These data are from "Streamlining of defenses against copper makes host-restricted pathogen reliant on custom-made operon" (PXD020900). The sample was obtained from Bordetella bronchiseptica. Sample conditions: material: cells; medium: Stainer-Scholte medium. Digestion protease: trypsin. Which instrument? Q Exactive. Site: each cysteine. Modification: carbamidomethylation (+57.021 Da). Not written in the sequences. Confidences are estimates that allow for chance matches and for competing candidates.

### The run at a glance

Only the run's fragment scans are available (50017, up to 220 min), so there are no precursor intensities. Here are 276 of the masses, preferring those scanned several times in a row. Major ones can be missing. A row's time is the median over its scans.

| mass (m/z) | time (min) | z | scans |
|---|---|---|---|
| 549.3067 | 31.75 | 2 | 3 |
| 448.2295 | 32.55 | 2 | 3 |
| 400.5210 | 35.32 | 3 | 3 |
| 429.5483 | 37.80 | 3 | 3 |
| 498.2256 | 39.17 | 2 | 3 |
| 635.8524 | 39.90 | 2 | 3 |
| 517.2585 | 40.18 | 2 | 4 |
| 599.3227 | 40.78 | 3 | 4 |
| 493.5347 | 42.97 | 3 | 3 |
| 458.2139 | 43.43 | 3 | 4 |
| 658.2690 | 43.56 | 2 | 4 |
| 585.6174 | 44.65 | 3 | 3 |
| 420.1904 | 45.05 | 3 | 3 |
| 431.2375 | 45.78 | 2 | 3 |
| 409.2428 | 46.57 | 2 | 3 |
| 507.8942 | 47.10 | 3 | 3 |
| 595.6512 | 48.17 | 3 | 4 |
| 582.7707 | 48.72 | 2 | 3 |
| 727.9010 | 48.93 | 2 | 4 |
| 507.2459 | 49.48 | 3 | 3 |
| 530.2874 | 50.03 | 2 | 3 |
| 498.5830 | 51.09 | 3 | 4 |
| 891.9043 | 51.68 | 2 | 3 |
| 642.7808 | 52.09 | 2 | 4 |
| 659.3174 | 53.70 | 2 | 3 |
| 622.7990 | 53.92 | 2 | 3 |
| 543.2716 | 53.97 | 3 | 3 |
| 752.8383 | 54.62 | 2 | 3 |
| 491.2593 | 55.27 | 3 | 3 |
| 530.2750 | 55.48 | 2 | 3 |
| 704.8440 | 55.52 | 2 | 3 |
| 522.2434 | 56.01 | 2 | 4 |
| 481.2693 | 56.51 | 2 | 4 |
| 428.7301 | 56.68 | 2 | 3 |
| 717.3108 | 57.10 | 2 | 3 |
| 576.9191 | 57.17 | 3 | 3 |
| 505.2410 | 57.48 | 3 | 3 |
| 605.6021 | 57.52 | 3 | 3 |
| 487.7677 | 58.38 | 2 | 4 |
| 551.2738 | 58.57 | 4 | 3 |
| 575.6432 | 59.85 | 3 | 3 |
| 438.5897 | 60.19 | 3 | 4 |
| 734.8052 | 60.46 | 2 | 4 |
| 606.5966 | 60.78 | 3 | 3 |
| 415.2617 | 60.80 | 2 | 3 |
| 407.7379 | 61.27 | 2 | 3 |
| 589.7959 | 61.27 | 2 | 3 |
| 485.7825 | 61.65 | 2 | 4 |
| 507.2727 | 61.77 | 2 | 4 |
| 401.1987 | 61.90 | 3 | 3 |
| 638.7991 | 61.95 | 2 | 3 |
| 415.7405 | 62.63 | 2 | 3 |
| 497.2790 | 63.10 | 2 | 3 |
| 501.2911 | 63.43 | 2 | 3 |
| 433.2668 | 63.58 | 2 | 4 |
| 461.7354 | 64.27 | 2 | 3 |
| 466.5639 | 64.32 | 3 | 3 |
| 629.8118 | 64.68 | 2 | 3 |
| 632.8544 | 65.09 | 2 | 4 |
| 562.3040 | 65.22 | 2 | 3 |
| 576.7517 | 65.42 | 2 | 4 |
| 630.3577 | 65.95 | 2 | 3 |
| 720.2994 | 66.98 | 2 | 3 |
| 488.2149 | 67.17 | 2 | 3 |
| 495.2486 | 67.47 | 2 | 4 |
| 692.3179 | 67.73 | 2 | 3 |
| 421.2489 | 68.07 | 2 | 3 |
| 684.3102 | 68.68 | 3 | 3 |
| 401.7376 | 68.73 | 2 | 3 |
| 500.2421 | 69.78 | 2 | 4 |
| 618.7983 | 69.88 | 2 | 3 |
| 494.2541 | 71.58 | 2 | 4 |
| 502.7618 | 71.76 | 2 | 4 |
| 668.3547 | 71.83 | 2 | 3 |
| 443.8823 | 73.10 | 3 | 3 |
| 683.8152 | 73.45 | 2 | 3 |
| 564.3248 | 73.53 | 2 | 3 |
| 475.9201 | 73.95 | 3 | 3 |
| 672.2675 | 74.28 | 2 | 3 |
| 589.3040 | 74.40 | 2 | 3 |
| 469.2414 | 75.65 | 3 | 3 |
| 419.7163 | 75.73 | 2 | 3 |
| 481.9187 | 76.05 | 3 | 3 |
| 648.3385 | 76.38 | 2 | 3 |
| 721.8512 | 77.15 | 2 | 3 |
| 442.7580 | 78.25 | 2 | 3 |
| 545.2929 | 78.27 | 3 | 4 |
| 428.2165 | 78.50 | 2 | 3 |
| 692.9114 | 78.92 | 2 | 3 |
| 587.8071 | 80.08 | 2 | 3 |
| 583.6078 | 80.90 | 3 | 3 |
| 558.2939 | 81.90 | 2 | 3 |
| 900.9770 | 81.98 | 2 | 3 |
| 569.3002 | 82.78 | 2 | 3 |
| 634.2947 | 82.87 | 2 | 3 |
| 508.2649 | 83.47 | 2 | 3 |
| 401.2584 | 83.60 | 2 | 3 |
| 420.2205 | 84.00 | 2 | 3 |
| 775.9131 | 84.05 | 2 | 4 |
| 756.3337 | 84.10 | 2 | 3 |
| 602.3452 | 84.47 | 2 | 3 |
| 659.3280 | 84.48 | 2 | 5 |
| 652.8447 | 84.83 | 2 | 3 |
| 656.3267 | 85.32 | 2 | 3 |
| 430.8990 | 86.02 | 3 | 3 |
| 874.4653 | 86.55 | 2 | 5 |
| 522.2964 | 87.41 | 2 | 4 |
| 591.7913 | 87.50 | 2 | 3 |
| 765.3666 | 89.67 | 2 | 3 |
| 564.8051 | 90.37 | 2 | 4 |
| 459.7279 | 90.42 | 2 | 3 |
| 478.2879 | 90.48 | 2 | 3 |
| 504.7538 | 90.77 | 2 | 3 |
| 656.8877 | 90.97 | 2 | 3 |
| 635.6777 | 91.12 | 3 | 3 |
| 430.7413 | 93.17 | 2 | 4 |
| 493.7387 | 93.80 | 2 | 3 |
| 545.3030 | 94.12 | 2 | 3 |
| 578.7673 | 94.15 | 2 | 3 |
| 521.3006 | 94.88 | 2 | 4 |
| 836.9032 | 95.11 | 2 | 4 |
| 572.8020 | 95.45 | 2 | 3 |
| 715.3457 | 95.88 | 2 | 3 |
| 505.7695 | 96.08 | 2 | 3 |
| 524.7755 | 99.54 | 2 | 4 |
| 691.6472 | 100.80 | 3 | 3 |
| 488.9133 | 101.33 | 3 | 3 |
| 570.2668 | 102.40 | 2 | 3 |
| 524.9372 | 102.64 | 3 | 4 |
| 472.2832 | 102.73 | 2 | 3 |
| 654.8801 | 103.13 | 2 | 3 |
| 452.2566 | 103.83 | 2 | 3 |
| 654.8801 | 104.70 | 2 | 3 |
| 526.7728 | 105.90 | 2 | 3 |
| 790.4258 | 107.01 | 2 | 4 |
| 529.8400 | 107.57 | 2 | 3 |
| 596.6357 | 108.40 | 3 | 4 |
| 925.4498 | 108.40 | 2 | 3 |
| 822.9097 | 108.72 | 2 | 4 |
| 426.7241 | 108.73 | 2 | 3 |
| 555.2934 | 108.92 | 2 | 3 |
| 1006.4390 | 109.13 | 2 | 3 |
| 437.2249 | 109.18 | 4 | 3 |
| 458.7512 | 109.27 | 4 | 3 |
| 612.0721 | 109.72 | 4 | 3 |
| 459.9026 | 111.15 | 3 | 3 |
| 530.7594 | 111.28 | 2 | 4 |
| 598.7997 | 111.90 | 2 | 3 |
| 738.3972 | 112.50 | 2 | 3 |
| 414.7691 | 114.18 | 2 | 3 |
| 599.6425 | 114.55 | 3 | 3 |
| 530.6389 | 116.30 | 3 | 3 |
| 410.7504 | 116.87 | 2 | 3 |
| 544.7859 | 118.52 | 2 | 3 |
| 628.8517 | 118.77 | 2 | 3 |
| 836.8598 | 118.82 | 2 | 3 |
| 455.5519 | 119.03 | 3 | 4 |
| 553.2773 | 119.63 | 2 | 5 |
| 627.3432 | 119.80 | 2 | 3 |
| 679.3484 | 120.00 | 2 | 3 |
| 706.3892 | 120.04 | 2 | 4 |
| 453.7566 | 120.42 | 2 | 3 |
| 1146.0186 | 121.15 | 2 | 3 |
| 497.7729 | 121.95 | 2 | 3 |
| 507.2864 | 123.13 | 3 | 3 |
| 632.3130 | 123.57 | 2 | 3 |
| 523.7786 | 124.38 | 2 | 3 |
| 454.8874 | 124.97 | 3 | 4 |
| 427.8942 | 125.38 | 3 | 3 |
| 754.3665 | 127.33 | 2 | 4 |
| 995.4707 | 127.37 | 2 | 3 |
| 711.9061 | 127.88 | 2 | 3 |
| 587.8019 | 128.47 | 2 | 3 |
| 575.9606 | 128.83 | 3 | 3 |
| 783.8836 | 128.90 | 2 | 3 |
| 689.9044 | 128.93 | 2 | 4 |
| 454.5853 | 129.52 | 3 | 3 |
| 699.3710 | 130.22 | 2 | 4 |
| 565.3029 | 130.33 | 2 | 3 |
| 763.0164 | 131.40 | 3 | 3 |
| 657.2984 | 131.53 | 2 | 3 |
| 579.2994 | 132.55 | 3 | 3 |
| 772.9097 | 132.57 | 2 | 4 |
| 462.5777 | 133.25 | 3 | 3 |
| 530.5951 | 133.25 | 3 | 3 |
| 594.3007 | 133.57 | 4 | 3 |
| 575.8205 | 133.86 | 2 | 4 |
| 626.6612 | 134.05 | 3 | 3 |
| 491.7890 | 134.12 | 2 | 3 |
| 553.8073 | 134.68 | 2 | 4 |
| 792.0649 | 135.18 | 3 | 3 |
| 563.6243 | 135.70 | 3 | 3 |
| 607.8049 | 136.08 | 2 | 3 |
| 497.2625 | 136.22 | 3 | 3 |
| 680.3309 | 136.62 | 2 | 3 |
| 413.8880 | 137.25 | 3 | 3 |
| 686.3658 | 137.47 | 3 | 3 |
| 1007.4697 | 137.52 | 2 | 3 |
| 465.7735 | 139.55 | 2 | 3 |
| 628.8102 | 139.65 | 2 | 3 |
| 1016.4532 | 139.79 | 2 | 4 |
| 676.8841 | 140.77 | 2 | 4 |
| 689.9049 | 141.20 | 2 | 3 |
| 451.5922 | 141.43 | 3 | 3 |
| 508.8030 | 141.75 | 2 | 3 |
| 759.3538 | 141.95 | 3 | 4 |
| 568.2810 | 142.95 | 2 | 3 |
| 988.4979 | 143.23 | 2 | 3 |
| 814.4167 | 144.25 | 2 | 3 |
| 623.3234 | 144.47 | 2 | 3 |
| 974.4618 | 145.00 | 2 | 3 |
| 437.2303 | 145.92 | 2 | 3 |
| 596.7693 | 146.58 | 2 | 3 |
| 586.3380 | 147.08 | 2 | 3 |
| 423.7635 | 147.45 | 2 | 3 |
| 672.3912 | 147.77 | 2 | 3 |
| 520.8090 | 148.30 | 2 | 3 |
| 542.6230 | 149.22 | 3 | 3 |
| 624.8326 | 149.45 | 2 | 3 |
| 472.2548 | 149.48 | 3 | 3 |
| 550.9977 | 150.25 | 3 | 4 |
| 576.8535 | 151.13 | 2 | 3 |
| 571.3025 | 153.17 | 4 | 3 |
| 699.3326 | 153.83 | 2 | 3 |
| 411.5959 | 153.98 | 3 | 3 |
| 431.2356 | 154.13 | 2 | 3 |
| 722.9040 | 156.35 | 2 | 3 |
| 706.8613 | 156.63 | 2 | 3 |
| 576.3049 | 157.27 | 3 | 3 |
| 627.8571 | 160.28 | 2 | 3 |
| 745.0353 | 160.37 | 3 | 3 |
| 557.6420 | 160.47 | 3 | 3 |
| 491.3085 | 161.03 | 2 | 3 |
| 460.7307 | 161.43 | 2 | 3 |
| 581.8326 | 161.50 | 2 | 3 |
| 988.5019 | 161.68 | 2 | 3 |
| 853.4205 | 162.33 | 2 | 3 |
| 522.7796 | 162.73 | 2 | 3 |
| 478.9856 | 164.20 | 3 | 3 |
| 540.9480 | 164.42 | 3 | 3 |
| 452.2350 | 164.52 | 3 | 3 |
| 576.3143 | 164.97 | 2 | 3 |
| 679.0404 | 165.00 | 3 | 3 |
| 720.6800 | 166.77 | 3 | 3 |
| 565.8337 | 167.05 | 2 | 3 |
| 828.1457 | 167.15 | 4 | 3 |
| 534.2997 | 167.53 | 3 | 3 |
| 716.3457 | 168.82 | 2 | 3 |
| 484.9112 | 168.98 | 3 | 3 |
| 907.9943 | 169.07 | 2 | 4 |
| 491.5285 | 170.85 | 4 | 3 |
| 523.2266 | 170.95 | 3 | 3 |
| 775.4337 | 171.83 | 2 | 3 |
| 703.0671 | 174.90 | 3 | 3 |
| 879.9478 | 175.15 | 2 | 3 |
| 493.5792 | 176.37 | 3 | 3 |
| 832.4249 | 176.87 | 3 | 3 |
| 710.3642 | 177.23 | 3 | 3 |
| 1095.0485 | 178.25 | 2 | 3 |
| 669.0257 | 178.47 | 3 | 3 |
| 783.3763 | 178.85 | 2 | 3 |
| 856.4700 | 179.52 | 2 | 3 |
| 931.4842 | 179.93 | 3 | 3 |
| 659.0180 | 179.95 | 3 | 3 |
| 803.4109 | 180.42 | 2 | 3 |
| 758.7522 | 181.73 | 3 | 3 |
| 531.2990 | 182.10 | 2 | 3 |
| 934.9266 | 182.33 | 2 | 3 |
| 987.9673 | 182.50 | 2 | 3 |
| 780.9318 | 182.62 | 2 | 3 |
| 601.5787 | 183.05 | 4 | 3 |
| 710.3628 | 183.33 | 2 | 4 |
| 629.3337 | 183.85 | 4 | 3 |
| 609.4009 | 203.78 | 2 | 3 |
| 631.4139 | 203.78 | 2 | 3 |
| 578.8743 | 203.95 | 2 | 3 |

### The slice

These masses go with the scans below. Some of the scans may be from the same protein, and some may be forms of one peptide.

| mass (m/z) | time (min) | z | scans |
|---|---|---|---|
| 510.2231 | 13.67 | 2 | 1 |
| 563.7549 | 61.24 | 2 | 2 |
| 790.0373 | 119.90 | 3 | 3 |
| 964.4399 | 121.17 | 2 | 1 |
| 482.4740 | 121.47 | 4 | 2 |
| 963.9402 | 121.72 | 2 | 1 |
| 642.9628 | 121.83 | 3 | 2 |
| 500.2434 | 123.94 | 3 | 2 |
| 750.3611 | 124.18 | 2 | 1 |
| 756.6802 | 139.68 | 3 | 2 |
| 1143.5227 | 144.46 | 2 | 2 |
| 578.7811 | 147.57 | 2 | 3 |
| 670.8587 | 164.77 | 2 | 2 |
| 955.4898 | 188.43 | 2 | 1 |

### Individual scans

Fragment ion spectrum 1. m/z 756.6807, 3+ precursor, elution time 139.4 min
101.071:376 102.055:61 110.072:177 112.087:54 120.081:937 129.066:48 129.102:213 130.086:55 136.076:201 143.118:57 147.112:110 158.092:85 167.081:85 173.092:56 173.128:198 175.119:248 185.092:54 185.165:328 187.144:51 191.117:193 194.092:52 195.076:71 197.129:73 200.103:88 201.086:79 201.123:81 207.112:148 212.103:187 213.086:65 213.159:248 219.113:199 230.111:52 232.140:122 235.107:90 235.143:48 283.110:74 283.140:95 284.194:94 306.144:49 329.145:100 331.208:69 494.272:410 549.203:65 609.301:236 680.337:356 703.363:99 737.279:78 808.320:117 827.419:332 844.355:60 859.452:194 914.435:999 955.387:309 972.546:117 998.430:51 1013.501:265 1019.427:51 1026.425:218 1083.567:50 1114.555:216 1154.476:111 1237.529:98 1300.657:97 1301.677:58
Assignment: FASTHD[Dehydrated]GEQAQTVSFADYVGR (confidence 0.60); FASTHDGE[Dehydrated]QAQTVSFADYVGR (confidence 0.15); FAST[Dehydrated]HDGEQAQTVSFADYVGR (confidence 0.10)
Same sequence; the site is what is uncertain.
Protein: Chaperone protein HtpG (htpG, Q7WQ31)
Peak identities (top candidate): 101.071 (Q immonium) | 102.055 (E immonium) | 110.072 (H immonium) | 112.087 (R-NH3 immonium) | 120.081 (F immonium) | 136.076 (Y immonium) | 158.092 (y1-NH3) | 173.128 (internal TV-CO) | 175.119 (y1) | 191.117 (a2) | 200.103 (internal QA) | 201.123 (internal TV) | 207.112 (internal SF-CO) | 212.103 (internal QT-H2O) | 219.113 (b2) | 230.111 (internal QT) | 232.140 (y2) | 235.107 (internal SF) | 306.144 (b3) | 329.145 (internal EQA) | 331.208 (y3) | 494.272 (y4) | 609.301 (y5) | 680.337 (y6) | 914.435 (y8) | 955.387 (b9) | 998.430 (a10) | 1013.501 (y9) | 1026.425 (b10) | 1114.555 (y10) | 1154.476 (b11) | 1237.529 (b12-H2O)

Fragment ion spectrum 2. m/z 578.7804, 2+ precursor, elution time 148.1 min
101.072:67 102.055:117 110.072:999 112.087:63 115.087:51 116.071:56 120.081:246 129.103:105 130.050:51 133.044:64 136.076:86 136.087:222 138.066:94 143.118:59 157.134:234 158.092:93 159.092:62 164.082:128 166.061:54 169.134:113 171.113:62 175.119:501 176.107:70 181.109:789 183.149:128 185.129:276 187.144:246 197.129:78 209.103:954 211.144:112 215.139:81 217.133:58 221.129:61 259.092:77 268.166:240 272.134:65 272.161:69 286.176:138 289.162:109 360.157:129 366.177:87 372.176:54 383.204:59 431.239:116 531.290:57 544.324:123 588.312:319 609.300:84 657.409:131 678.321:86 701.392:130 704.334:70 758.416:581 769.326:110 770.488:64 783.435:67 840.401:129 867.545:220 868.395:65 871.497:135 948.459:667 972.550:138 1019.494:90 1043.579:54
Assignment: HAPFDLWDR (confidence 0.99)
Protein: Chaperone protein HtpG (htpG, Q7WQ31)
Peak identities: 110.072 (H immonium) | 112.087 (R-NH3 immonium) | 120.081 (F immonium) | 158.092 (y1-NH3) | 159.092 (W immonium) | 175.119 (y1) | 181.109 (a2) | 209.103 (b2) | 272.134 (y2-H2O) | 360.157 (internal PFD) | 704.334 (y5) | 948.459 (y7) | 1019.494 (y8)
Likely also present: LATLGLGLENR [z=2] - 185.129 (b2) | 286.176 (b3) | 289.162 (y2) | 531.290 (y4) | 588.312 (y5) | 701.392 (y6) | 758.416 (y7) | 871.497 (y8) | 972.550 (y9) | 1043.579 (y10)

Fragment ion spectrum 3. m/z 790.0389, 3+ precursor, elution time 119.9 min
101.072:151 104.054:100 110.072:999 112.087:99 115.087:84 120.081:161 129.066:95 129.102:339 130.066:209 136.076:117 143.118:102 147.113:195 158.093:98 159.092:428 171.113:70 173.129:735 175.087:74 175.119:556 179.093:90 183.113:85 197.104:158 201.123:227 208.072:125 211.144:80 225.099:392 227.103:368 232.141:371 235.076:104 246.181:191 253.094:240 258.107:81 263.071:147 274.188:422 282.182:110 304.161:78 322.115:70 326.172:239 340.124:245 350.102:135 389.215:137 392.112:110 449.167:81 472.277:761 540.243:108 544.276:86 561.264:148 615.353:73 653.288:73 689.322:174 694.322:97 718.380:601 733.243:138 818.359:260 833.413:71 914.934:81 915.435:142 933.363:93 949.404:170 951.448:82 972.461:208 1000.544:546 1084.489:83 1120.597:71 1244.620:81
Assignment: TVSHDYDDPLAWTHNRVEGR (confidence 0.90)
Protein: Chaperone protein HtpG (htpG, Q7WQ31)
Peak identities: 110.072 (H immonium) | 112.087 (R-NH3 immonium) | 136.076 (Y immonium) | 158.093 (y1-NH3) | 159.092 (W immonium) | 173.129 (a2) | 175.119 (y1) | 183.113 (b2-H2O) | 201.123 (b2) | 232.141 (y2) | 282.182 (internal PLA) | 322.115 (internal SHD-H2O) | 326.172 (internal DPL) | 340.124 (internal SHD) | 540.243 (b5) | 694.322 (y17+++) | 718.380 (y12++) | 833.413 (y14++) | 914.934 (y15++) | 915.435 (y15++ M+1) | 933.363 (b8) | 972.461 (y16++) | 1084.489 (y18++)
Likely also present: LGETHDGSATM[Oxidation]DWMEQEQER [z=3] - 171.113 (b2) | 304.161 (y2) | 561.264 (y4) | 653.288 (b6) | 689.322 (y5) | 949.404 (y7)

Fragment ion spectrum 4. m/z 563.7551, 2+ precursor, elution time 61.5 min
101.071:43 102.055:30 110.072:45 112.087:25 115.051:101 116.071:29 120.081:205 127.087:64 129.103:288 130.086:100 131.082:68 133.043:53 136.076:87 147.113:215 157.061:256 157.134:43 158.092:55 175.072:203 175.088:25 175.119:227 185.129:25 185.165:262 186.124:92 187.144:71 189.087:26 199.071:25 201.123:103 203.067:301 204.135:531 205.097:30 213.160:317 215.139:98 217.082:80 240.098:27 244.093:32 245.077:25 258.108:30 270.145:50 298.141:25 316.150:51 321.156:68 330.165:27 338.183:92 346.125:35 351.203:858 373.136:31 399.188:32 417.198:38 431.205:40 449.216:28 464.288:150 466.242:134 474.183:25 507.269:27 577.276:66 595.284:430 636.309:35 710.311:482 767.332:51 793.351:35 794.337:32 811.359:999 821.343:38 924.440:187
Assignment: SDITDEQYR (confidence 0.99)
Protein: Chaperone protein HtpG (htpG, Q7WQ31)
Peak identities: 101.071 (Q immonium) | 102.055 (E immonium) | 112.087 (R-NH3 immonium) | 136.076 (Y immonium) | 158.092 (y1-NH3) | 175.072 (a2) | 175.119 (y1) | 187.144 (internal IT-CO) | 189.087 (internal TD-CO) | 199.071 (internal TD-H2O) | 203.067 (b2) | 215.139 (internal IT) | 217.082 (internal TD) | 240.098 (internal EQ-H2O) | 245.077 (internal DE) | 258.108 (internal EQ) | 316.150 (b3) | 321.156 (y2-NH3) | 330.165 (internal DIT) | 338.183 (y2) | 346.125 (internal TDE) | 373.136 (internal DEQ) | 399.188 (b4-H2O) | 417.198 (b4) | 449.216 (y3-NH3) | 466.242 (y3) | 474.183 (internal TDEQ) | 577.276 (y4-H2O) | 595.284 (y4) | 710.311 (y5) | 793.351 (y6-H2O) | 794.337 (y6-NH3) | 811.359 (y6) | 924.440 (y7)

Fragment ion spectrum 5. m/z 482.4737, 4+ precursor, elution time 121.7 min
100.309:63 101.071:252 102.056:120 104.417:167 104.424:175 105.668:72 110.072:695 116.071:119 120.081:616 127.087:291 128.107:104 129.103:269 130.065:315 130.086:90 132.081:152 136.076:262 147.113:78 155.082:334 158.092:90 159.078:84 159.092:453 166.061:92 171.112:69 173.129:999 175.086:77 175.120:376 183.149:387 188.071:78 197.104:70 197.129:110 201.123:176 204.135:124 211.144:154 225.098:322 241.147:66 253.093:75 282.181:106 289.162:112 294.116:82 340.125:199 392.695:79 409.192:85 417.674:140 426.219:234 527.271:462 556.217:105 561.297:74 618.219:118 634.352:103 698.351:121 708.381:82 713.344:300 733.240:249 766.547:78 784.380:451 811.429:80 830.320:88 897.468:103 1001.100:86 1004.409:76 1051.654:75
Assignment: TVSHDYDDPLAWTHNR (confidence 0.99)
Protein: Chaperone protein HtpG (htpG, Q7WQ31)
Peak identities: 110.072 (H immonium) | 136.076 (Y immonium) | 158.092 (y1-NH3) | 159.092 (W immonium) | 173.129 (a2) | 175.120 (y1) | 183.149 (internal PL-CO) | 197.104 (internal SH-CO) | 201.123 (b2) | 211.144 (internal PL) | 225.098 (internal SH) | 253.093 (internal HD) | 282.181 (internal PLA) | 289.162 (y2) | 340.125 (internal SHD) | 392.695 (y6++) | 409.192 (y3-NH3) | 426.219 (y3) | 527.271 (y4) | 713.344 (y5) | 784.380 (y6) | 897.468 (y7)

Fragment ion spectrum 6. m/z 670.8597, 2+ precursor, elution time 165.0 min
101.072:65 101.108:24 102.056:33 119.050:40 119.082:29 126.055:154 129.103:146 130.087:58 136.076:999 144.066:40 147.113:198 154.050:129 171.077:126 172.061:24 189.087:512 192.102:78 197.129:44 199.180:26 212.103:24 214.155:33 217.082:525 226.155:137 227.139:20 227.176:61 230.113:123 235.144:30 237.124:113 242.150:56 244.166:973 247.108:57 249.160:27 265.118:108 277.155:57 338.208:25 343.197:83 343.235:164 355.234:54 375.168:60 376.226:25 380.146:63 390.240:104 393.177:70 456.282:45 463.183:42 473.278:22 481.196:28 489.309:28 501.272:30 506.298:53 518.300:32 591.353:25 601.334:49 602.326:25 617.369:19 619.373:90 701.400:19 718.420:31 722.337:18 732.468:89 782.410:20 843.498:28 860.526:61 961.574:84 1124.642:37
Assignment: SEYTQLLYVPK (confidence 0.99)
Protein: Chaperone protein HtpG (htpG, Q7WQ31)
Peak identities: 101.072 (Q immonium) | 101.108 (K immonium) | 102.056 (E immonium) | 129.103 (y1-H2O) | 130.087 (y1-NH3) | 136.076 (Y immonium) | 147.113 (y1) | 189.087 (a2) | 197.129 (internal VP) | 199.180 (internal LL-CO) | 212.103 (internal TQ-H2O) | 214.155 (internal QL-CO) | 217.082 (b2) | 226.155 (y2-H2O) | 227.139 (y2-NH3) | 227.176 (internal LL) | 230.113 (internal TQ) | 237.124 (internal YT-CO) | 242.150 (internal QL) | 244.166 (y2) | 247.108 (internal YT-H2O) | 249.160 (internal LY-CO) | 265.118 (internal YT) | 277.155 (internal LY) | 343.197 (internal TQL) | 343.235 (y3) | 355.234 (internal QLL) | 375.168 (internal YTQ-H2O) | 376.226 (internal LYV) | 380.146 (b3) | 390.240 (internal LLY) | 393.177 (internal YTQ) | 456.282 (internal TQLL) | 463.183 (b4-H2O) | 473.278 (internal LYVP) | 481.196 (b4) | 489.309 (internal LLYV) | 506.298 (y4) | 518.300 (internal QLLY) | 722.337 (b6) | 732.468 (y6) | 843.498 (y7-NH3) | 860.526 (y7) | 961.574 (y8) | 1124.642 (y9)

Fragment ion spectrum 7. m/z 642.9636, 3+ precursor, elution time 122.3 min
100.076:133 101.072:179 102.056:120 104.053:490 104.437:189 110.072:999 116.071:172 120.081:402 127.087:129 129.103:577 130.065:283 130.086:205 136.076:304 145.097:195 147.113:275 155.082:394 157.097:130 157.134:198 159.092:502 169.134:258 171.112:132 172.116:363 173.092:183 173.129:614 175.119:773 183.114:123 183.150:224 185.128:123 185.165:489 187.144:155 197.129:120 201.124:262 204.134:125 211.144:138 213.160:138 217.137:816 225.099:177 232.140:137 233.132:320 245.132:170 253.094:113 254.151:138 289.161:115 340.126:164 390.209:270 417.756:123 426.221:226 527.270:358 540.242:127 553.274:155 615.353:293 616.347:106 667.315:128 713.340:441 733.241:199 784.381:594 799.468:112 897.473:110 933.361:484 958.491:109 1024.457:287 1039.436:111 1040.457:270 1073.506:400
Same neutral mass as scan 5, at another charge. Recurring here: that scan's b2, y1, y2, y3, y4, y5, y6 and y7.
Assignment: TVSHDYDDPLAWTHNR (confidence 0.99)
Protein: Chaperone protein HtpG (htpG, Q7WQ31)
Peak identities: 110.072 (H immonium) | 136.076 (Y immonium) | 159.092 (W immonium) | 173.129 (a2) | 175.119 (y1) | 183.114 (b2-H2O) | 201.124 (b2) | 289.161 (y2) | 340.126 (internal SHD) | 426.221 (y3) | 527.270 (y4) | 540.242 (b5) | 713.340 (y5) | 784.381 (y6) | 897.473 (y7) | 933.361 (b8)

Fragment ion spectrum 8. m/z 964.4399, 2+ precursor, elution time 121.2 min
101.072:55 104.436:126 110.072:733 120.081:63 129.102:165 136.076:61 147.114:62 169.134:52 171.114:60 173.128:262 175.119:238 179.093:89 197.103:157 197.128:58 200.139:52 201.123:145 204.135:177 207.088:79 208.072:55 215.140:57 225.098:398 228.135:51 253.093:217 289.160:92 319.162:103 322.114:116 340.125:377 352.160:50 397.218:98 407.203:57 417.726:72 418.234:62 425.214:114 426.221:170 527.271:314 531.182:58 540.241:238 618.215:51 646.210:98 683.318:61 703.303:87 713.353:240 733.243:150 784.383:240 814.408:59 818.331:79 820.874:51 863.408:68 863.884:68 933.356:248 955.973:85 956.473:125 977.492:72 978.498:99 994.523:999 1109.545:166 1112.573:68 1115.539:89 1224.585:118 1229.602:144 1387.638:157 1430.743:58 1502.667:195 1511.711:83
Assignment: TVSHDYDDPLAWTHNR picked at isotope +1 (confidence 0.99)
Protein: Chaperone protein HtpG (htpG, Q7WQ31)
Peak identities: 110.072 (H immonium) | 136.076 (Y immonium) | 173.128 (a2) | 175.119 (y1) | 197.103 (internal SH-CO) | 201.123 (b2) | 207.088 (internal SH-H2O) | 225.098 (internal SH) | 253.093 (internal HD) | 289.160 (y2) | 322.114 (internal SHD-H2O) | 340.125 (internal SHD) | 397.218 (a4) | 407.203 (b4-H2O) | 425.214 (b4) | 426.221 (y3) | 527.271 (y4) | 531.182 (internal HDYD) | 540.241 (b5) | 703.303 (b6) | 713.353 (y5) | 784.383 (y6) | 818.331 (b7) | 863.884 (y14++) | 933.356 (b8) | 977.492 (y8-NH3) | 978.498 (y8-NH3 M+1) | 994.523 (y8) | 1109.545 (y9) | 1224.585 (y10) | 1387.638 (y11) | 1502.667 (y12)

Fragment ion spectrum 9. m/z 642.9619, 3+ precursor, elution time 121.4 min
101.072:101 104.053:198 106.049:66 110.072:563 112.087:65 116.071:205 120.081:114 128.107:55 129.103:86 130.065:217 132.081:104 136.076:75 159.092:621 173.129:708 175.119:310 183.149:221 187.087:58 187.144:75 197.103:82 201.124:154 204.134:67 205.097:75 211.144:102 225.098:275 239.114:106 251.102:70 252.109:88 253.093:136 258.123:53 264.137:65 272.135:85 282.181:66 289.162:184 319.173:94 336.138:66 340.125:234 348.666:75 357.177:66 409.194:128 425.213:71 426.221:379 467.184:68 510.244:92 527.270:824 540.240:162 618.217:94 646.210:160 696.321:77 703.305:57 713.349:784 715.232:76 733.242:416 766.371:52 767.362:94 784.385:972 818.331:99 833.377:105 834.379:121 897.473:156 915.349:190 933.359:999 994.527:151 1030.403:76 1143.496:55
Same neutral mass as scan 5, at another charge and at about the same time. The peaks in common include scan 5's b2, y1, y2, y3, y4, y5, y6 and y7.
Assignment: TVSHDYDDPLAWTHNR (confidence 0.99)
Protein: Chaperone protein HtpG (htpG, Q7WQ31)
Peak identities: 110.072 (H immonium) | 112.087 (R-NH3 immonium) | 136.076 (Y immonium) | 159.092 (W immonium) | 173.129 (a2) | 175.119 (y1) | 183.149 (internal PL-CO) | 197.103 (internal SH-CO) | 201.124 (b2) | 211.144 (internal PL) | 225.098 (internal SH) | 239.114 (internal TH) | 252.109 (internal HN) | 253.093 (internal HD) | 258.123 (internal AW) | 264.137 (y4++) | 272.135 (y2-NH3) | 282.181 (internal PLA) | 289.162 (y2) | 340.125 (internal SHD) | 348.666 (y5-NH3++) | 357.177 (y5++) | 409.194 (y3-NH3) | 425.213 (b4) | 426.221 (y3) | 467.184 (b8++) | 510.244 (y4-NH3) | 527.270 (y4) | 540.240 (b5) | 696.321 (y5-NH3) | 703.305 (b6) | 713.349 (y5) | 766.371 (y6-H2O) | 767.362 (y6-NH3) | 784.385 (y6) | 818.331 (b7) | 897.473 (y7) | 915.349 (b8-H2O) | 933.359 (b8) | 994.527 (y8) | 1030.403 (b9) | 1143.496 (b10)

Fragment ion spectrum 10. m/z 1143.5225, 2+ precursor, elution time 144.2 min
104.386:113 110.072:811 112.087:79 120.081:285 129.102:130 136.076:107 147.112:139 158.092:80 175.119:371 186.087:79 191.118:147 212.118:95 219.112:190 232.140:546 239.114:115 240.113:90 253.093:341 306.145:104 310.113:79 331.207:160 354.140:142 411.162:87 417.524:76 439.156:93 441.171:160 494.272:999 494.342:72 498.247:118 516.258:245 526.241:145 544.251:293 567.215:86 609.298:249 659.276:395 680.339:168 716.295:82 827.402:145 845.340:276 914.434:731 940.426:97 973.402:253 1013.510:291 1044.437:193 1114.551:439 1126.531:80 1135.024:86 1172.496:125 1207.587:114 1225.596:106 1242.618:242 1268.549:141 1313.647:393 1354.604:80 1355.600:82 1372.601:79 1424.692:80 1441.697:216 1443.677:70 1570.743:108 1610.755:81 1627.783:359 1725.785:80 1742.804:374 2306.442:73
Assignment: FASTHDGEQAQTVSFADYVGR (confidence 0.99)
Protein: Chaperone protein HtpG (htpG, Q7WQ31)
Peak identities: 110.072 (H immonium) | 112.087 (R-NH3 immonium) | 120.081 (F immonium) | 136.076 (Y immonium) | 158.092 (y1-NH3) | 175.119 (y1) | 191.118 (a2) | 219.112 (b2) | 232.140 (y2) | 239.114 (internal TH) | 253.093 (internal HD) | 306.145 (b3) | 310.113 (internal HDG) | 331.207 (y3) | 354.140 (internal THD) | 411.162 (internal THDG) | 439.156 (internal HDGE) | 441.171 (internal STHD) | 494.272 (y4) | 516.258 (a5) | 526.241 (b5-H2O) | 544.251 (b5) | 609.298 (y5) | 659.276 (b6) | 680.339 (y6) | 716.295 (b7) | 827.402 (y7) | 845.340 (b8) | 914.434 (y8) | 940.426 (y17++) | 973.402 (b9) | 1013.510 (y9) | 1044.437 (b10) | 1114.551 (y10) | 1172.496 (b11) | 1242.618 (y11) | 1313.647 (y12) | 1354.604 (b13-H2O) | 1355.600 (b13-H2O M+1) | 1372.601 (b13) | 1424.692 (y13-NH3) | 1441.697 (y13) | 1570.743 (y14) | 1610.755 (y15-NH3) | 1627.783 (y15) | 1742.804 (y16)

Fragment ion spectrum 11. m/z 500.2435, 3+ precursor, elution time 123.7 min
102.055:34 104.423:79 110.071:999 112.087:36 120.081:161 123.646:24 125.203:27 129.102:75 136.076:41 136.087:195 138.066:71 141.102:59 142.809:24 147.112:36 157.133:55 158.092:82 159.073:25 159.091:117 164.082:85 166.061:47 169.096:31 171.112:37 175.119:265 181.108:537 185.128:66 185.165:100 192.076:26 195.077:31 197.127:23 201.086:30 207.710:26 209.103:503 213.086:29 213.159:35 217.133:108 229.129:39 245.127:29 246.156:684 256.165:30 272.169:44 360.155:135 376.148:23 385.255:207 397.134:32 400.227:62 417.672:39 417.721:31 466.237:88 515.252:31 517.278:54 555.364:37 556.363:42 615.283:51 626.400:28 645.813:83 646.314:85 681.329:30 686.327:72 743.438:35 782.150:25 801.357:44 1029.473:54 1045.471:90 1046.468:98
Assignment: HAPFDLWDRDAR (confidence 0.99)
Protein: Chaperone protein HtpG (htpG, Q7WQ31)
Peak identities: 110.071 (H immonium) | 112.087 (R-NH3 immonium) | 120.081 (F immonium) | 141.102 (internal AP-CO) | 158.092 (y1-NH3) | 159.091 (W immonium) | 169.096 (internal AP) | 175.119 (y1) | 181.108 (a2) | 209.103 (b2) | 217.133 (internal PF-CO) | 229.129 (y2-NH3) | 245.127 (internal PF) | 246.156 (y2) | 360.155 (internal PFD) | 466.237 (y7++) | 517.278 (y4) | 615.283 (y5-NH3) | 645.813 (y10++) | 646.314 (y10++ M+1) | 681.329 (b6) | 801.357 (y6-NH3) | 1029.473 (y8-NH3)

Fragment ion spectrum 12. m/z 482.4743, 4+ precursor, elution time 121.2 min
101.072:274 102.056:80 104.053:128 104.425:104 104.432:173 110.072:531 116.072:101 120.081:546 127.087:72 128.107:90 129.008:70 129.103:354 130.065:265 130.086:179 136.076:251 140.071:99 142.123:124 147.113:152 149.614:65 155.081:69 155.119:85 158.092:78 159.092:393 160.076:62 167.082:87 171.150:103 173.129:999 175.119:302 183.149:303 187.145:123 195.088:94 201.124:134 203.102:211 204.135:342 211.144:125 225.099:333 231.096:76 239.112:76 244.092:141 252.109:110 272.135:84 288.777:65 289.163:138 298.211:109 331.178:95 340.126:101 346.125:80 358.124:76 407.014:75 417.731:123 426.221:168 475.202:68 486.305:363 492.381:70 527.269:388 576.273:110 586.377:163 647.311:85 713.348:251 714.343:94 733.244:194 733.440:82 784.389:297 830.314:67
The same neutral mass as scan 7, at another charge. Recurring here: that scan's b2, y1, y2, y3, y4, y5 and y6.
Assignment: TVSHDYDDPLAWTHNR (confidence 0.90)
Protein: Chaperone protein HtpG (htpG, Q7WQ31)
Peak identities: 110.072 (H immonium) | 136.076 (Y immonium) | 158.092 (y1-NH3) | 159.092 (W immonium) | 173.129 (a2) | 175.119 (y1) | 201.124 (b2) | 272.135 (y2-NH3) | 289.163 (y2) | 340.126 (internal SHD) | 426.221 (y3) | 527.269 (y4) | 713.348 (y5) | 784.389 (y6)

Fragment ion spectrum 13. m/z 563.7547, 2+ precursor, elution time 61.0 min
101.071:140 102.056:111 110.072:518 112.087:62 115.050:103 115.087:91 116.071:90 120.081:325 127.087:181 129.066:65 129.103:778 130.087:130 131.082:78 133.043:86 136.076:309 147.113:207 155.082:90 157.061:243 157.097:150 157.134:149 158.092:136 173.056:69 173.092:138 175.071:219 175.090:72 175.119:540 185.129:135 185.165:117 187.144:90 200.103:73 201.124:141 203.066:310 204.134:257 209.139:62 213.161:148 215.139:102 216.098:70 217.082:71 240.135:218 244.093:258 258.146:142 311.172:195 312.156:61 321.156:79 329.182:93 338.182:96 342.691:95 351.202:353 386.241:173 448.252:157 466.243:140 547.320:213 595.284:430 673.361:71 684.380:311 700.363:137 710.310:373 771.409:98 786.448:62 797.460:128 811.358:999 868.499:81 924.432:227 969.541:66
The same precursor as scan 4. Shared peaks include that scan's b2, y1, y2, y3, y4, y5 and y6.
Assignment: SDITDEQYR (confidence 0.99)
Protein: Chaperone protein HtpG (htpG, Q7WQ31)
Peak identities: 101.071 (Q immonium) | 102.056 (E immonium) | 112.087 (R-NH3 immonium) | 136.076 (Y immonium) | 158.092 (y1-NH3) | 175.071 (a2) | 175.119 (y1) | 203.066 (b2) | 321.156 (y2-NH3) | 338.182 (y2) | 466.243 (y3) | 595.284 (y4) | 710.310 (y5) | 811.358 (y6)
Likely also present: GVTALHVTTAR [z=2] - 157.097 (b2) | 258.146 (b3) | 329.182 (b4) | 448.252 (y4) | 547.320 (y5) | 684.380 (y6) | 797.460 (y7) | 868.499 (y8)

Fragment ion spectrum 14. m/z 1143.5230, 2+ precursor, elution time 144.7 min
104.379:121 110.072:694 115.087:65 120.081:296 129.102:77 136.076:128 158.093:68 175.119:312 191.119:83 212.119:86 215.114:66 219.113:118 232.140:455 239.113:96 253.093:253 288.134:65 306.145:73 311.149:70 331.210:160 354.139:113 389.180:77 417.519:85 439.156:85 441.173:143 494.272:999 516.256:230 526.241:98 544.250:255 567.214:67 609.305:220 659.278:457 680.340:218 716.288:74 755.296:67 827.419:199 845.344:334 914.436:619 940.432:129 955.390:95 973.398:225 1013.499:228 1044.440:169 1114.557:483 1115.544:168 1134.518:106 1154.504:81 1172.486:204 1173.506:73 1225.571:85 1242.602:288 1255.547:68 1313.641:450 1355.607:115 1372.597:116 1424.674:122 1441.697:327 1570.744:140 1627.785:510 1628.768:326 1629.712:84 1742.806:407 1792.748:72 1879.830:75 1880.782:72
Same precursor as scan 10. The peaks in common include that scan's y10, y11, y12, y13, y14, y15, y16 and y17++.
Assignment: FASTHDGEQAQTVSFADYVGR (confidence 0.99)
Protein: Chaperone protein HtpG (htpG, Q7WQ31)
Peak identities: 110.072 (H immonium) | 120.081 (F immonium) | 136.076 (Y immonium) | 158.093 (y1-NH3) | 175.119 (y1) | 191.119 (a2) | 215.114 (y2-NH3) | 219.113 (b2) | 232.140 (y2) | 239.113 (internal TH) | 253.093 (internal HD) | 288.134 (b3-H2O) | 306.145 (b3) | 331.210 (y3) | 354.139 (internal THD) | 389.180 (b4-H2O) | 439.156 (internal HDGE) | 441.173 (internal STHD) | 494.272 (y4) | 516.256 (a5) | 526.241 (b5-H2O) | 544.250 (b5) | 609.305 (y5) | 659.278 (b6) | 680.340 (y6) | 716.288 (b7) | 827.419 (y7) | 845.344 (b8) | 914.436 (y8) | 940.432 (y17++) | 955.390 (b9-H2O) | 973.398 (b9) | 1013.499 (y9) | 1044.440 (b10) | 1114.557 (y10) | 1134.518 (precursor-H2O++) | 1154.504 (b11-H2O) | 1172.486 (b11) | 1225.571 (y11-NH3) | 1242.602 (y11) | 1255.547 (b12-H2O) | 1313.641 (y12) | 1355.607 (b13-NH3) | 1372.597 (b13) | 1424.674 (y13-NH3) | 1441.697 (y13) | 1570.744 (y14) | 1627.785 (y15) | 1742.806 (y16) | 1792.748 (b17) | 1879.830 (y17)

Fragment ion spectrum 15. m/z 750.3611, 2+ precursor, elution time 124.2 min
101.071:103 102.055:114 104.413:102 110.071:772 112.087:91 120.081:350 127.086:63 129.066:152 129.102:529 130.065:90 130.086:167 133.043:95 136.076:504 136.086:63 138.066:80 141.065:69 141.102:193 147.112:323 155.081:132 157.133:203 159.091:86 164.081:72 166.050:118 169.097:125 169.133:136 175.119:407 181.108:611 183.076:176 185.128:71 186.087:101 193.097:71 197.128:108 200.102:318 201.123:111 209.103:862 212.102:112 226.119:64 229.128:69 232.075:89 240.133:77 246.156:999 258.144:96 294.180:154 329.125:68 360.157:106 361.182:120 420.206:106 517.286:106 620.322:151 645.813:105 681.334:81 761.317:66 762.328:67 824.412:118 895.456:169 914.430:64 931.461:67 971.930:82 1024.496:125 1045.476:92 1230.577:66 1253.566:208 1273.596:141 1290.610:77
Assignment: HAPFDLWDRDAR picked at isotope +1 (confidence 0.99)
Protein: Chaperone protein HtpG (htpG, Q7WQ31)
Peak identities: 110.071 (H immonium) | 112.087 (R-NH3 immonium) | 120.081 (F immonium) | 141.102 (internal AP-CO) | 159.091 (W immonium) | 169.097 (internal AP) | 175.119 (y1) | 181.108 (a2) | 209.103 (b2) | 229.128 (y2-NH3) | 246.156 (y2) | 360.157 (internal PFD) | 361.182 (y3) | 517.286 (y4) | 645.813 (y10++) | 681.334 (b6) | 1253.566 (b10) | 1273.596 (y10-NH3) | 1290.610 (y10)

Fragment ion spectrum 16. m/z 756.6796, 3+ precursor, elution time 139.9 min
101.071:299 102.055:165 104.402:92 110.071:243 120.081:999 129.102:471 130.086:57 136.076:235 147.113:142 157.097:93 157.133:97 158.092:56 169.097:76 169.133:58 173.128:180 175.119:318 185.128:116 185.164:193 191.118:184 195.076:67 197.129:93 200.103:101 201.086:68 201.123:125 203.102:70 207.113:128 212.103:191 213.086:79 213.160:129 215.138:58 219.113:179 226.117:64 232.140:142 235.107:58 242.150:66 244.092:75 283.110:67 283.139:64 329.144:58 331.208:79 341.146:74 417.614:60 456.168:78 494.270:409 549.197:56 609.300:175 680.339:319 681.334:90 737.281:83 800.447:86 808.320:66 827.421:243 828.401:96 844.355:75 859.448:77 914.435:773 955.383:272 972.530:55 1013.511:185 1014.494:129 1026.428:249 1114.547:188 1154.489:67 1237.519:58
Relative to scan 10, this peptide measures about 18.01 Da lighter. The peaks in common include scan 10's y2, y3, y4, y5, y6, y8, y9 and y10. Shifted by that mass: scan 10's b9 to 955.383, b10 to 1026.428, b11 to 1154.489.
Assignment: FASTHD[Dehydrated]GEQAQTVSFADYVGR (confidence 0.60); FASTHDGE[Dehydrated]QAQTVSFADYVGR (confidence 0.15); FAST[Dehydrated]HDGEQAQTVSFADYVGR (confidence 0.10); FAS[Dehydrated]THDGEQAQTVSFADYVGR (confidence 0.05)
Same sequence; the site is what is uncertain.
Protein: Chaperone protein HtpG (htpG, Q7WQ31)
Peak identities (top candidate): 101.071 (Q immonium) | 102.055 (E immonium) | 110.071 (H immonium) | 120.081 (F immonium) | 129.102 (internal VG-CO) | 136.076 (Y immonium) | 157.097 (internal VG) | 158.092 (y1-NH3) | 173.128 (internal TV-CO) | 175.119 (y1) | 191.118 (a2) | 200.103 (internal QA) | 201.123 (internal TV) | 207.113 (internal SF-CO) | 219.113 (b2) | 232.140 (y2) | 235.107 (internal SF) | 329.144 (internal EQA) | 331.208 (y3) | 494.270 (y4) | 609.300 (y5) | 680.339 (y6) | 914.435 (y8) | 955.383 (b9) | 1013.511 (y9) | 1026.428 (b10) | 1114.547 (y10) | 1154.489 (b11) | 1237.519 (b12-H2O)

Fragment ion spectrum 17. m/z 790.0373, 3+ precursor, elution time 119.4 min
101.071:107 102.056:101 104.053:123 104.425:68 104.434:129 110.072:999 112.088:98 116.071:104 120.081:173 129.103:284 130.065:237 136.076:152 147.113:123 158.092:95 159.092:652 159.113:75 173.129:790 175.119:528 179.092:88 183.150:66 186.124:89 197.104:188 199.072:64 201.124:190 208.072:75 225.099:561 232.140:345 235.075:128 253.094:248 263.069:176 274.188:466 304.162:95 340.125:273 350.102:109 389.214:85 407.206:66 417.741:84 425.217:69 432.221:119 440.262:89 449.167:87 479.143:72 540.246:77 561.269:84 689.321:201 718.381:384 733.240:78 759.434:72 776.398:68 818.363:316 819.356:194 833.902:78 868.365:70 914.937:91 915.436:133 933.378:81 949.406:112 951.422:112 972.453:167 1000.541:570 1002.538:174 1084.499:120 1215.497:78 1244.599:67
The same precursor as scan 3. Recurring here: scan 3's b2, b5, y1, y2, y12++, y15++, y16++ and y18++.
Assignment: TVSHDYDDPLAWTHNRVEGR (confidence 0.90)
Protein: Chaperone protein HtpG (htpG, Q7WQ31)
Peak identities: 102.056 (E immonium) | 110.072 (H immonium) | 112.088 (R-NH3 immonium) | 136.076 (Y immonium) | 158.092 (y1-NH3) | 159.092 (W immonium) | 173.129 (a2) | 175.119 (y1) | 201.124 (b2) | 232.140 (y2) | 340.125 (internal SHD) | 407.206 (b4-H2O) | 425.217 (b4) | 540.246 (b5) | 718.381 (y12++) | 868.365 (b15-NH3++) | 914.937 (y15++) | 915.436 (y15++ M+1) | 972.453 (y16++) | 1084.499 (y18++)
Likely also present: LGETHDGSATM[Oxidation]DWMEQEQER [z=3] - 304.162 (y2) | 432.221 (y3) | 689.321 (y5) | 818.363 (y6) | 949.406 (y7)

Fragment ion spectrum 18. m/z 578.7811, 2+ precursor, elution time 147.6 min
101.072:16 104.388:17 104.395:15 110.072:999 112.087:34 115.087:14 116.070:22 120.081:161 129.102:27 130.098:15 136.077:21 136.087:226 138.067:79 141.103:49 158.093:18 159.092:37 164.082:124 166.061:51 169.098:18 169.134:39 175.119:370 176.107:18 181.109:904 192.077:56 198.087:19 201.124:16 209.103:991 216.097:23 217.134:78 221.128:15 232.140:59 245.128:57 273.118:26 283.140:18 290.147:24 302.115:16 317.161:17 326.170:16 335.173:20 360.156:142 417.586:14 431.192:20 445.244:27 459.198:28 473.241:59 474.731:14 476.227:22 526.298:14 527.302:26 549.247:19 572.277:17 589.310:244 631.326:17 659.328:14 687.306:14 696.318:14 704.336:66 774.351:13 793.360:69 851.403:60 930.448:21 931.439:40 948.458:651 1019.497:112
The same precursor as scan 2. Shared peaks include that scan's b2, y1, y5, y7 and y8.
Assignment: HAPFDLWDR (confidence 0.99)
Protein: Chaperone protein HtpG (htpG, Q7WQ31)
Peak identities: 110.072 (H immonium) | 112.087 (R-NH3 immonium) | 120.081 (F immonium) | 141.103 (internal AP-CO) | 158.093 (y1-NH3) | 159.092 (W immonium) | 169.098 (internal AP) | 175.119 (y1) | 181.109 (a2) | 209.103 (b2) | 217.134 (internal PF-CO) | 245.128 (internal PF) | 273.118 (y2-NH3) | 290.147 (y2) | 302.115 (internal WD) | 360.156 (internal PFD) | 431.192 (internal APFD) | 459.198 (y3-NH3) | 473.241 (internal PFDL) | 474.731 (y7++) | 476.227 (y3) | 572.277 (y4-NH3) | 589.310 (y4) | 687.306 (y5-NH3) | 704.336 (y5) | 774.351 (internal PFDLWD) | 851.403 (y6) | 930.448 (y7-H2O) | 931.439 (y7-NH3) | 948.458 (y7) | 1019.497 (y8)

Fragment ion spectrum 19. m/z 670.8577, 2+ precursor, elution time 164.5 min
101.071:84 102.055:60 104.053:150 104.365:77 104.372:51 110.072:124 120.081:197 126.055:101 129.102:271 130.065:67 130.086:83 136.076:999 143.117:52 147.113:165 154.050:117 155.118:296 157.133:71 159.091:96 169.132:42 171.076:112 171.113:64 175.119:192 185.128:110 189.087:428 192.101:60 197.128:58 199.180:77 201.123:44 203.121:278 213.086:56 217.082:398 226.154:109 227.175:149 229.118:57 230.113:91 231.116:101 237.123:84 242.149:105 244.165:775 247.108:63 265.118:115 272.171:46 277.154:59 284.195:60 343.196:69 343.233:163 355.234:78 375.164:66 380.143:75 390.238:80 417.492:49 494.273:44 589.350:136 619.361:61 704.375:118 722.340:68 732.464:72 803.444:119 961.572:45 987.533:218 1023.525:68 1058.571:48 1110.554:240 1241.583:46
The same precursor as scan 6. Recurring here: that scan's b2, b3, b6, y1, y2, y3, y6 and y8.
Assignment: SEYTQLLYVPK (confidence 0.99)
Protein: Chaperone protein HtpG (htpG, Q7WQ31)
Peak identities: 101.071 (Q immonium) | 102.055 (E immonium) | 129.102 (y1-H2O) | 130.086 (y1-NH3) | 136.076 (Y immonium) | 147.113 (y1) | 189.087 (a2) | 217.082 (b2) | 226.154 (y2-H2O) | 244.165 (y2) | 343.196 (internal TQL) | 343.233 (y3) | 355.234 (internal QLL) | 380.143 (b3) | 390.238 (internal LLY) | 722.340 (b6) | 732.464 (y6) | 961.572 (y8)
Likely also present: VMSGYVDAMVIR [z=2] - 175.119 (y1) | 231.116 (b2) | 589.350 (y5) | 704.375 (y6) | 803.444 (y7) | 1023.525 (y9) | 1110.554 (y10)

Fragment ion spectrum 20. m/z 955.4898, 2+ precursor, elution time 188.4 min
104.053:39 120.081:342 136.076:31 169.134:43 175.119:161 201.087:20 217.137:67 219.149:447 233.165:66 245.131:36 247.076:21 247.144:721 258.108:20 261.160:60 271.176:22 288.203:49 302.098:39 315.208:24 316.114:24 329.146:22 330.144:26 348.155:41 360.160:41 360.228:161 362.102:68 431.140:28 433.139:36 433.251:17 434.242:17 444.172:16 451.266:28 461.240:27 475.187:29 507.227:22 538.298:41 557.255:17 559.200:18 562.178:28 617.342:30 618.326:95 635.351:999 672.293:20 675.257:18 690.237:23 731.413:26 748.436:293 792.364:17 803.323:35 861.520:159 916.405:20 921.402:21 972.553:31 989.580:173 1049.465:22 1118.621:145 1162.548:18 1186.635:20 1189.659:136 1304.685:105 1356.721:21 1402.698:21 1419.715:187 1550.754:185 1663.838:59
Assignment: VFIMDDAEQLLPSYLR (confidence 0.99)
Protein: Chaperone protein HtpG (htpG, Q7WQ31)
Peak identities: 104.053 (M immonium) | 120.081 (F immonium) | 136.076 (Y immonium) | 175.119 (y1) | 201.087 (internal AE) | 217.137 (internal IM-CO) | 219.149 (a2) | 233.165 (internal FI-CO) | 245.131 (internal IM) | 247.076 (internal MD) | 247.144 (b2) | 258.108 (internal EQ) | 261.160 (internal FI) | 271.176 (y2-NH3) | 288.203 (y2) | 302.098 (internal DDA) | 316.114 (internal DAE) | 329.146 (internal AEQ) | 330.144 (internal PSY-H2O) | 348.155 (internal PSY) | 360.160 (internal IMD) | 360.228 (b3) | 362.102 (internal MDD) | 431.140 (internal DDAE) | 433.139 (internal MDDA) | 434.242 (y3-NH3) | 444.172 (internal DAEQ) | 451.266 (y3) | 461.240 (internal LPSY) | 475.187 (internal IMDD) | 507.227 (internal FIMD) | 538.298 (y4) | 617.342 (y5-H2O) | 618.326 (y5-NH3) | 635.351 (y5) | 731.413 (y6-NH3) | 748.436 (y6) | 792.364 (b7) | 861.520 (y7) | 921.402 (b8) | 972.553 (y8-NH3) | 989.580 (y8) | 1049.465 (b9) | 1118.621 (y9) | 1162.548 (b10) | 1189.659 (y10) | 1304.685 (y11) | 1402.698 (y12-NH3) | 1419.715 (y12) | 1550.754 (y13) | 1663.838 (y14)

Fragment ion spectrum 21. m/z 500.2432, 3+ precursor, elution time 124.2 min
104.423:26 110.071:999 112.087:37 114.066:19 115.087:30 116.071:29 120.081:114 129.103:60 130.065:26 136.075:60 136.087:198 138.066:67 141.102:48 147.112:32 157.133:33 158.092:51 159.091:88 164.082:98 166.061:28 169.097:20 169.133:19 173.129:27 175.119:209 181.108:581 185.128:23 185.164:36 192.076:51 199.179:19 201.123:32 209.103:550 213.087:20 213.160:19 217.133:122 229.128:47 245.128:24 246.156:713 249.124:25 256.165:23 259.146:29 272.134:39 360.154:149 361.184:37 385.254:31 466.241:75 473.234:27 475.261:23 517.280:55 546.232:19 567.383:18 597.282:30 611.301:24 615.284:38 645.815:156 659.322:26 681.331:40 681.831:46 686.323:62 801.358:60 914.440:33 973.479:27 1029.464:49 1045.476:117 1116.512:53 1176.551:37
The same precursor as scan 11. Recurring here: scan 11's b2, b6, y1, y2, y4, y7++ and y10++.
Assignment: HAPFDLWDRDAR (confidence 0.99)
Protein: Chaperone protein HtpG (htpG, Q7WQ31)
Peak identities: 110.071 (H immonium) | 112.087 (R-NH3 immonium) | 120.081 (F immonium) | 141.102 (internal AP-CO) | 158.092 (y1-NH3) | 159.091 (W immonium) | 169.097 (internal AP) | 175.119 (y1) | 181.108 (a2) | 209.103 (b2) | 217.133 (internal PF-CO) | 229.128 (y2-NH3) | 245.128 (internal PF) | 246.156 (y2) | 259.146 (y4++) | 272.134 (internal DR) | 360.154 (internal PFD) | 361.184 (y3) | 466.241 (y7++) | 517.280 (y4) | 597.282 (y9++) | 615.284 (y5-NH3) | 645.815 (y10++) | 659.322 (internal PFDLW) | 681.331 (b6) | 801.358 (y6-NH3) | 914.440 (y7-NH3) | 1029.464 (y8-NH3) | 1176.551 (y9-NH3)

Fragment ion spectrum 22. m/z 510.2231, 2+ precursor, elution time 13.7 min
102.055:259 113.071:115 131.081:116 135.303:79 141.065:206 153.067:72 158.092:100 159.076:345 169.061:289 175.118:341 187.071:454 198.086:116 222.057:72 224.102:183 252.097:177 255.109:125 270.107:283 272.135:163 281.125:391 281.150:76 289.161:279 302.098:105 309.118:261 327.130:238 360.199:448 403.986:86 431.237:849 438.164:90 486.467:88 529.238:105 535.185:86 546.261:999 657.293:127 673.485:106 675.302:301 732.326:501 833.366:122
Assignment: EGTGEDAANR (confidence 0.99)
Protein: Chaperone protein HtpG (htpG, Q7WQ31)
Peak identities: 102.055 (a1) | 158.092 (y1-NH3) | 159.076 (a2) | 169.061 (b2-H2O) | 175.118 (y1) | 187.071 (b2) | 270.107 (b3-H2O) | 272.135 (y2-NH3) | 289.161 (y2) | 302.098 (internal GED) | 327.130 (b4-H2O) | 360.199 (y3) | 431.237 (y4) | 529.238 (y5-NH3) | 546.261 (y5) | 657.293 (y6-H2O) | 675.302 (y6) | 732.326 (y7) | 833.366 (y8)

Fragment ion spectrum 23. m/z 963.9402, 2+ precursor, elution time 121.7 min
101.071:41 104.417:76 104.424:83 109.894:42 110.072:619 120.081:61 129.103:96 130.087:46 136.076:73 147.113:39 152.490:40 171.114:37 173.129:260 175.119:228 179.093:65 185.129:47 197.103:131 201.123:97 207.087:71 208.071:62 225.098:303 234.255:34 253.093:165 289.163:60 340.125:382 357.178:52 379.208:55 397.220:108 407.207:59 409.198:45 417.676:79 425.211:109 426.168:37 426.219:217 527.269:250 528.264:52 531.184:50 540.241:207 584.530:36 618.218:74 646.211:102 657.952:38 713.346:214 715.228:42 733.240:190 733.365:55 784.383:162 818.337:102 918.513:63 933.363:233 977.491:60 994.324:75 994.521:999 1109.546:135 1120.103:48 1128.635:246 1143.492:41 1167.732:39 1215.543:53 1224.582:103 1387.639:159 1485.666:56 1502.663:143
Same neutral mass as scan 5, in a different charge state and at about the same time. Recurring here: that scan's b2, y1, y2, y3, y4, y5 and y6.
Assignment: TVSHDYDDPLAWTHNR (confidence 0.99)
Protein: Chaperone protein HtpG (htpG, Q7WQ31)
Peak identities: 110.072 (H immonium) | 136.076 (Y immonium) | 173.129 (a2) | 175.119 (y1) | 185.129 (internal LA) | 197.103 (internal SH-CO) | 201.123 (b2) | 207.087 (internal SH-H2O) | 225.098 (internal SH) | 253.093 (internal HD) | 289.163 (y2) | 340.125 (internal SHD) | 397.220 (a4) | 407.207 (b4-H2O) | 409.198 (y3-NH3) | 425.211 (b4) | 426.219 (y3) | 527.269 (y4) | 531.184 (internal HDYD) | 540.241 (b5) | 713.346 (y5) | 784.383 (y6) | 818.337 (b7) | 933.363 (b8) | 977.491 (y8-NH3) | 994.521 (y8) | 1109.546 (y9) | 1143.492 (b10) | 1224.582 (y10) | 1387.639 (y11) | 1502.663 (y12)

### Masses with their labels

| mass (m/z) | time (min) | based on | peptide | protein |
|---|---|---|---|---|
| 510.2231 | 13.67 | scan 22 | EGTGEDAANR | htpG |
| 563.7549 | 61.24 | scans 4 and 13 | SDITDEQYR | htpG |
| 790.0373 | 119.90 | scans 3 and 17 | TVSHDYDDPLAWTHNRVEGR | htpG |
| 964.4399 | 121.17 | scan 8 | TVSHDYDDPLAWTHNR picked at isotope +1 | htpG |
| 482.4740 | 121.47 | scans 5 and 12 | TVSHDYDDPLAWTHNR | htpG |
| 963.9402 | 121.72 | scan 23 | TVSHDYDDPLAWTHNR | htpG |
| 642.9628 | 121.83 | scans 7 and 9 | TVSHDYDDPLAWTHNR | htpG |
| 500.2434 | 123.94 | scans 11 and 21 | HAPFDLWDRDAR | htpG |
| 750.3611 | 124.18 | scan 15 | HAPFDLWDRDAR picked at isotope +1 | htpG |
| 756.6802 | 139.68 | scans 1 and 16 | FASTHD[Dehydrated]GEQAQTVSFADYVGR (site uncertain) | htpG |
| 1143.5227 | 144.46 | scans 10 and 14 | FASTHDGEQAQTVSFADYVGR | htpG |
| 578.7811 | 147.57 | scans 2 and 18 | HAPFDLWDR | htpG |
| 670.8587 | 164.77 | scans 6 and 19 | SEYTQLLYVPK | htpG |
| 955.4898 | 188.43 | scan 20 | VFIMDDAEQLLPSYLR | htpG |

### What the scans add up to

- Scans 1, 2, 3, 4, 5, 6, 7, 8, 9, 10, 11, 12, 13, 14, 15, 16, 17, 18, 19, 20, 21, 22 and 23: 9 peptides of Chaperone protein HtpG (htpG, Q7WQ31). These scans cover residues 249-257, 262-304, 314-329, 394-403 and 412-432 of its 635 residues.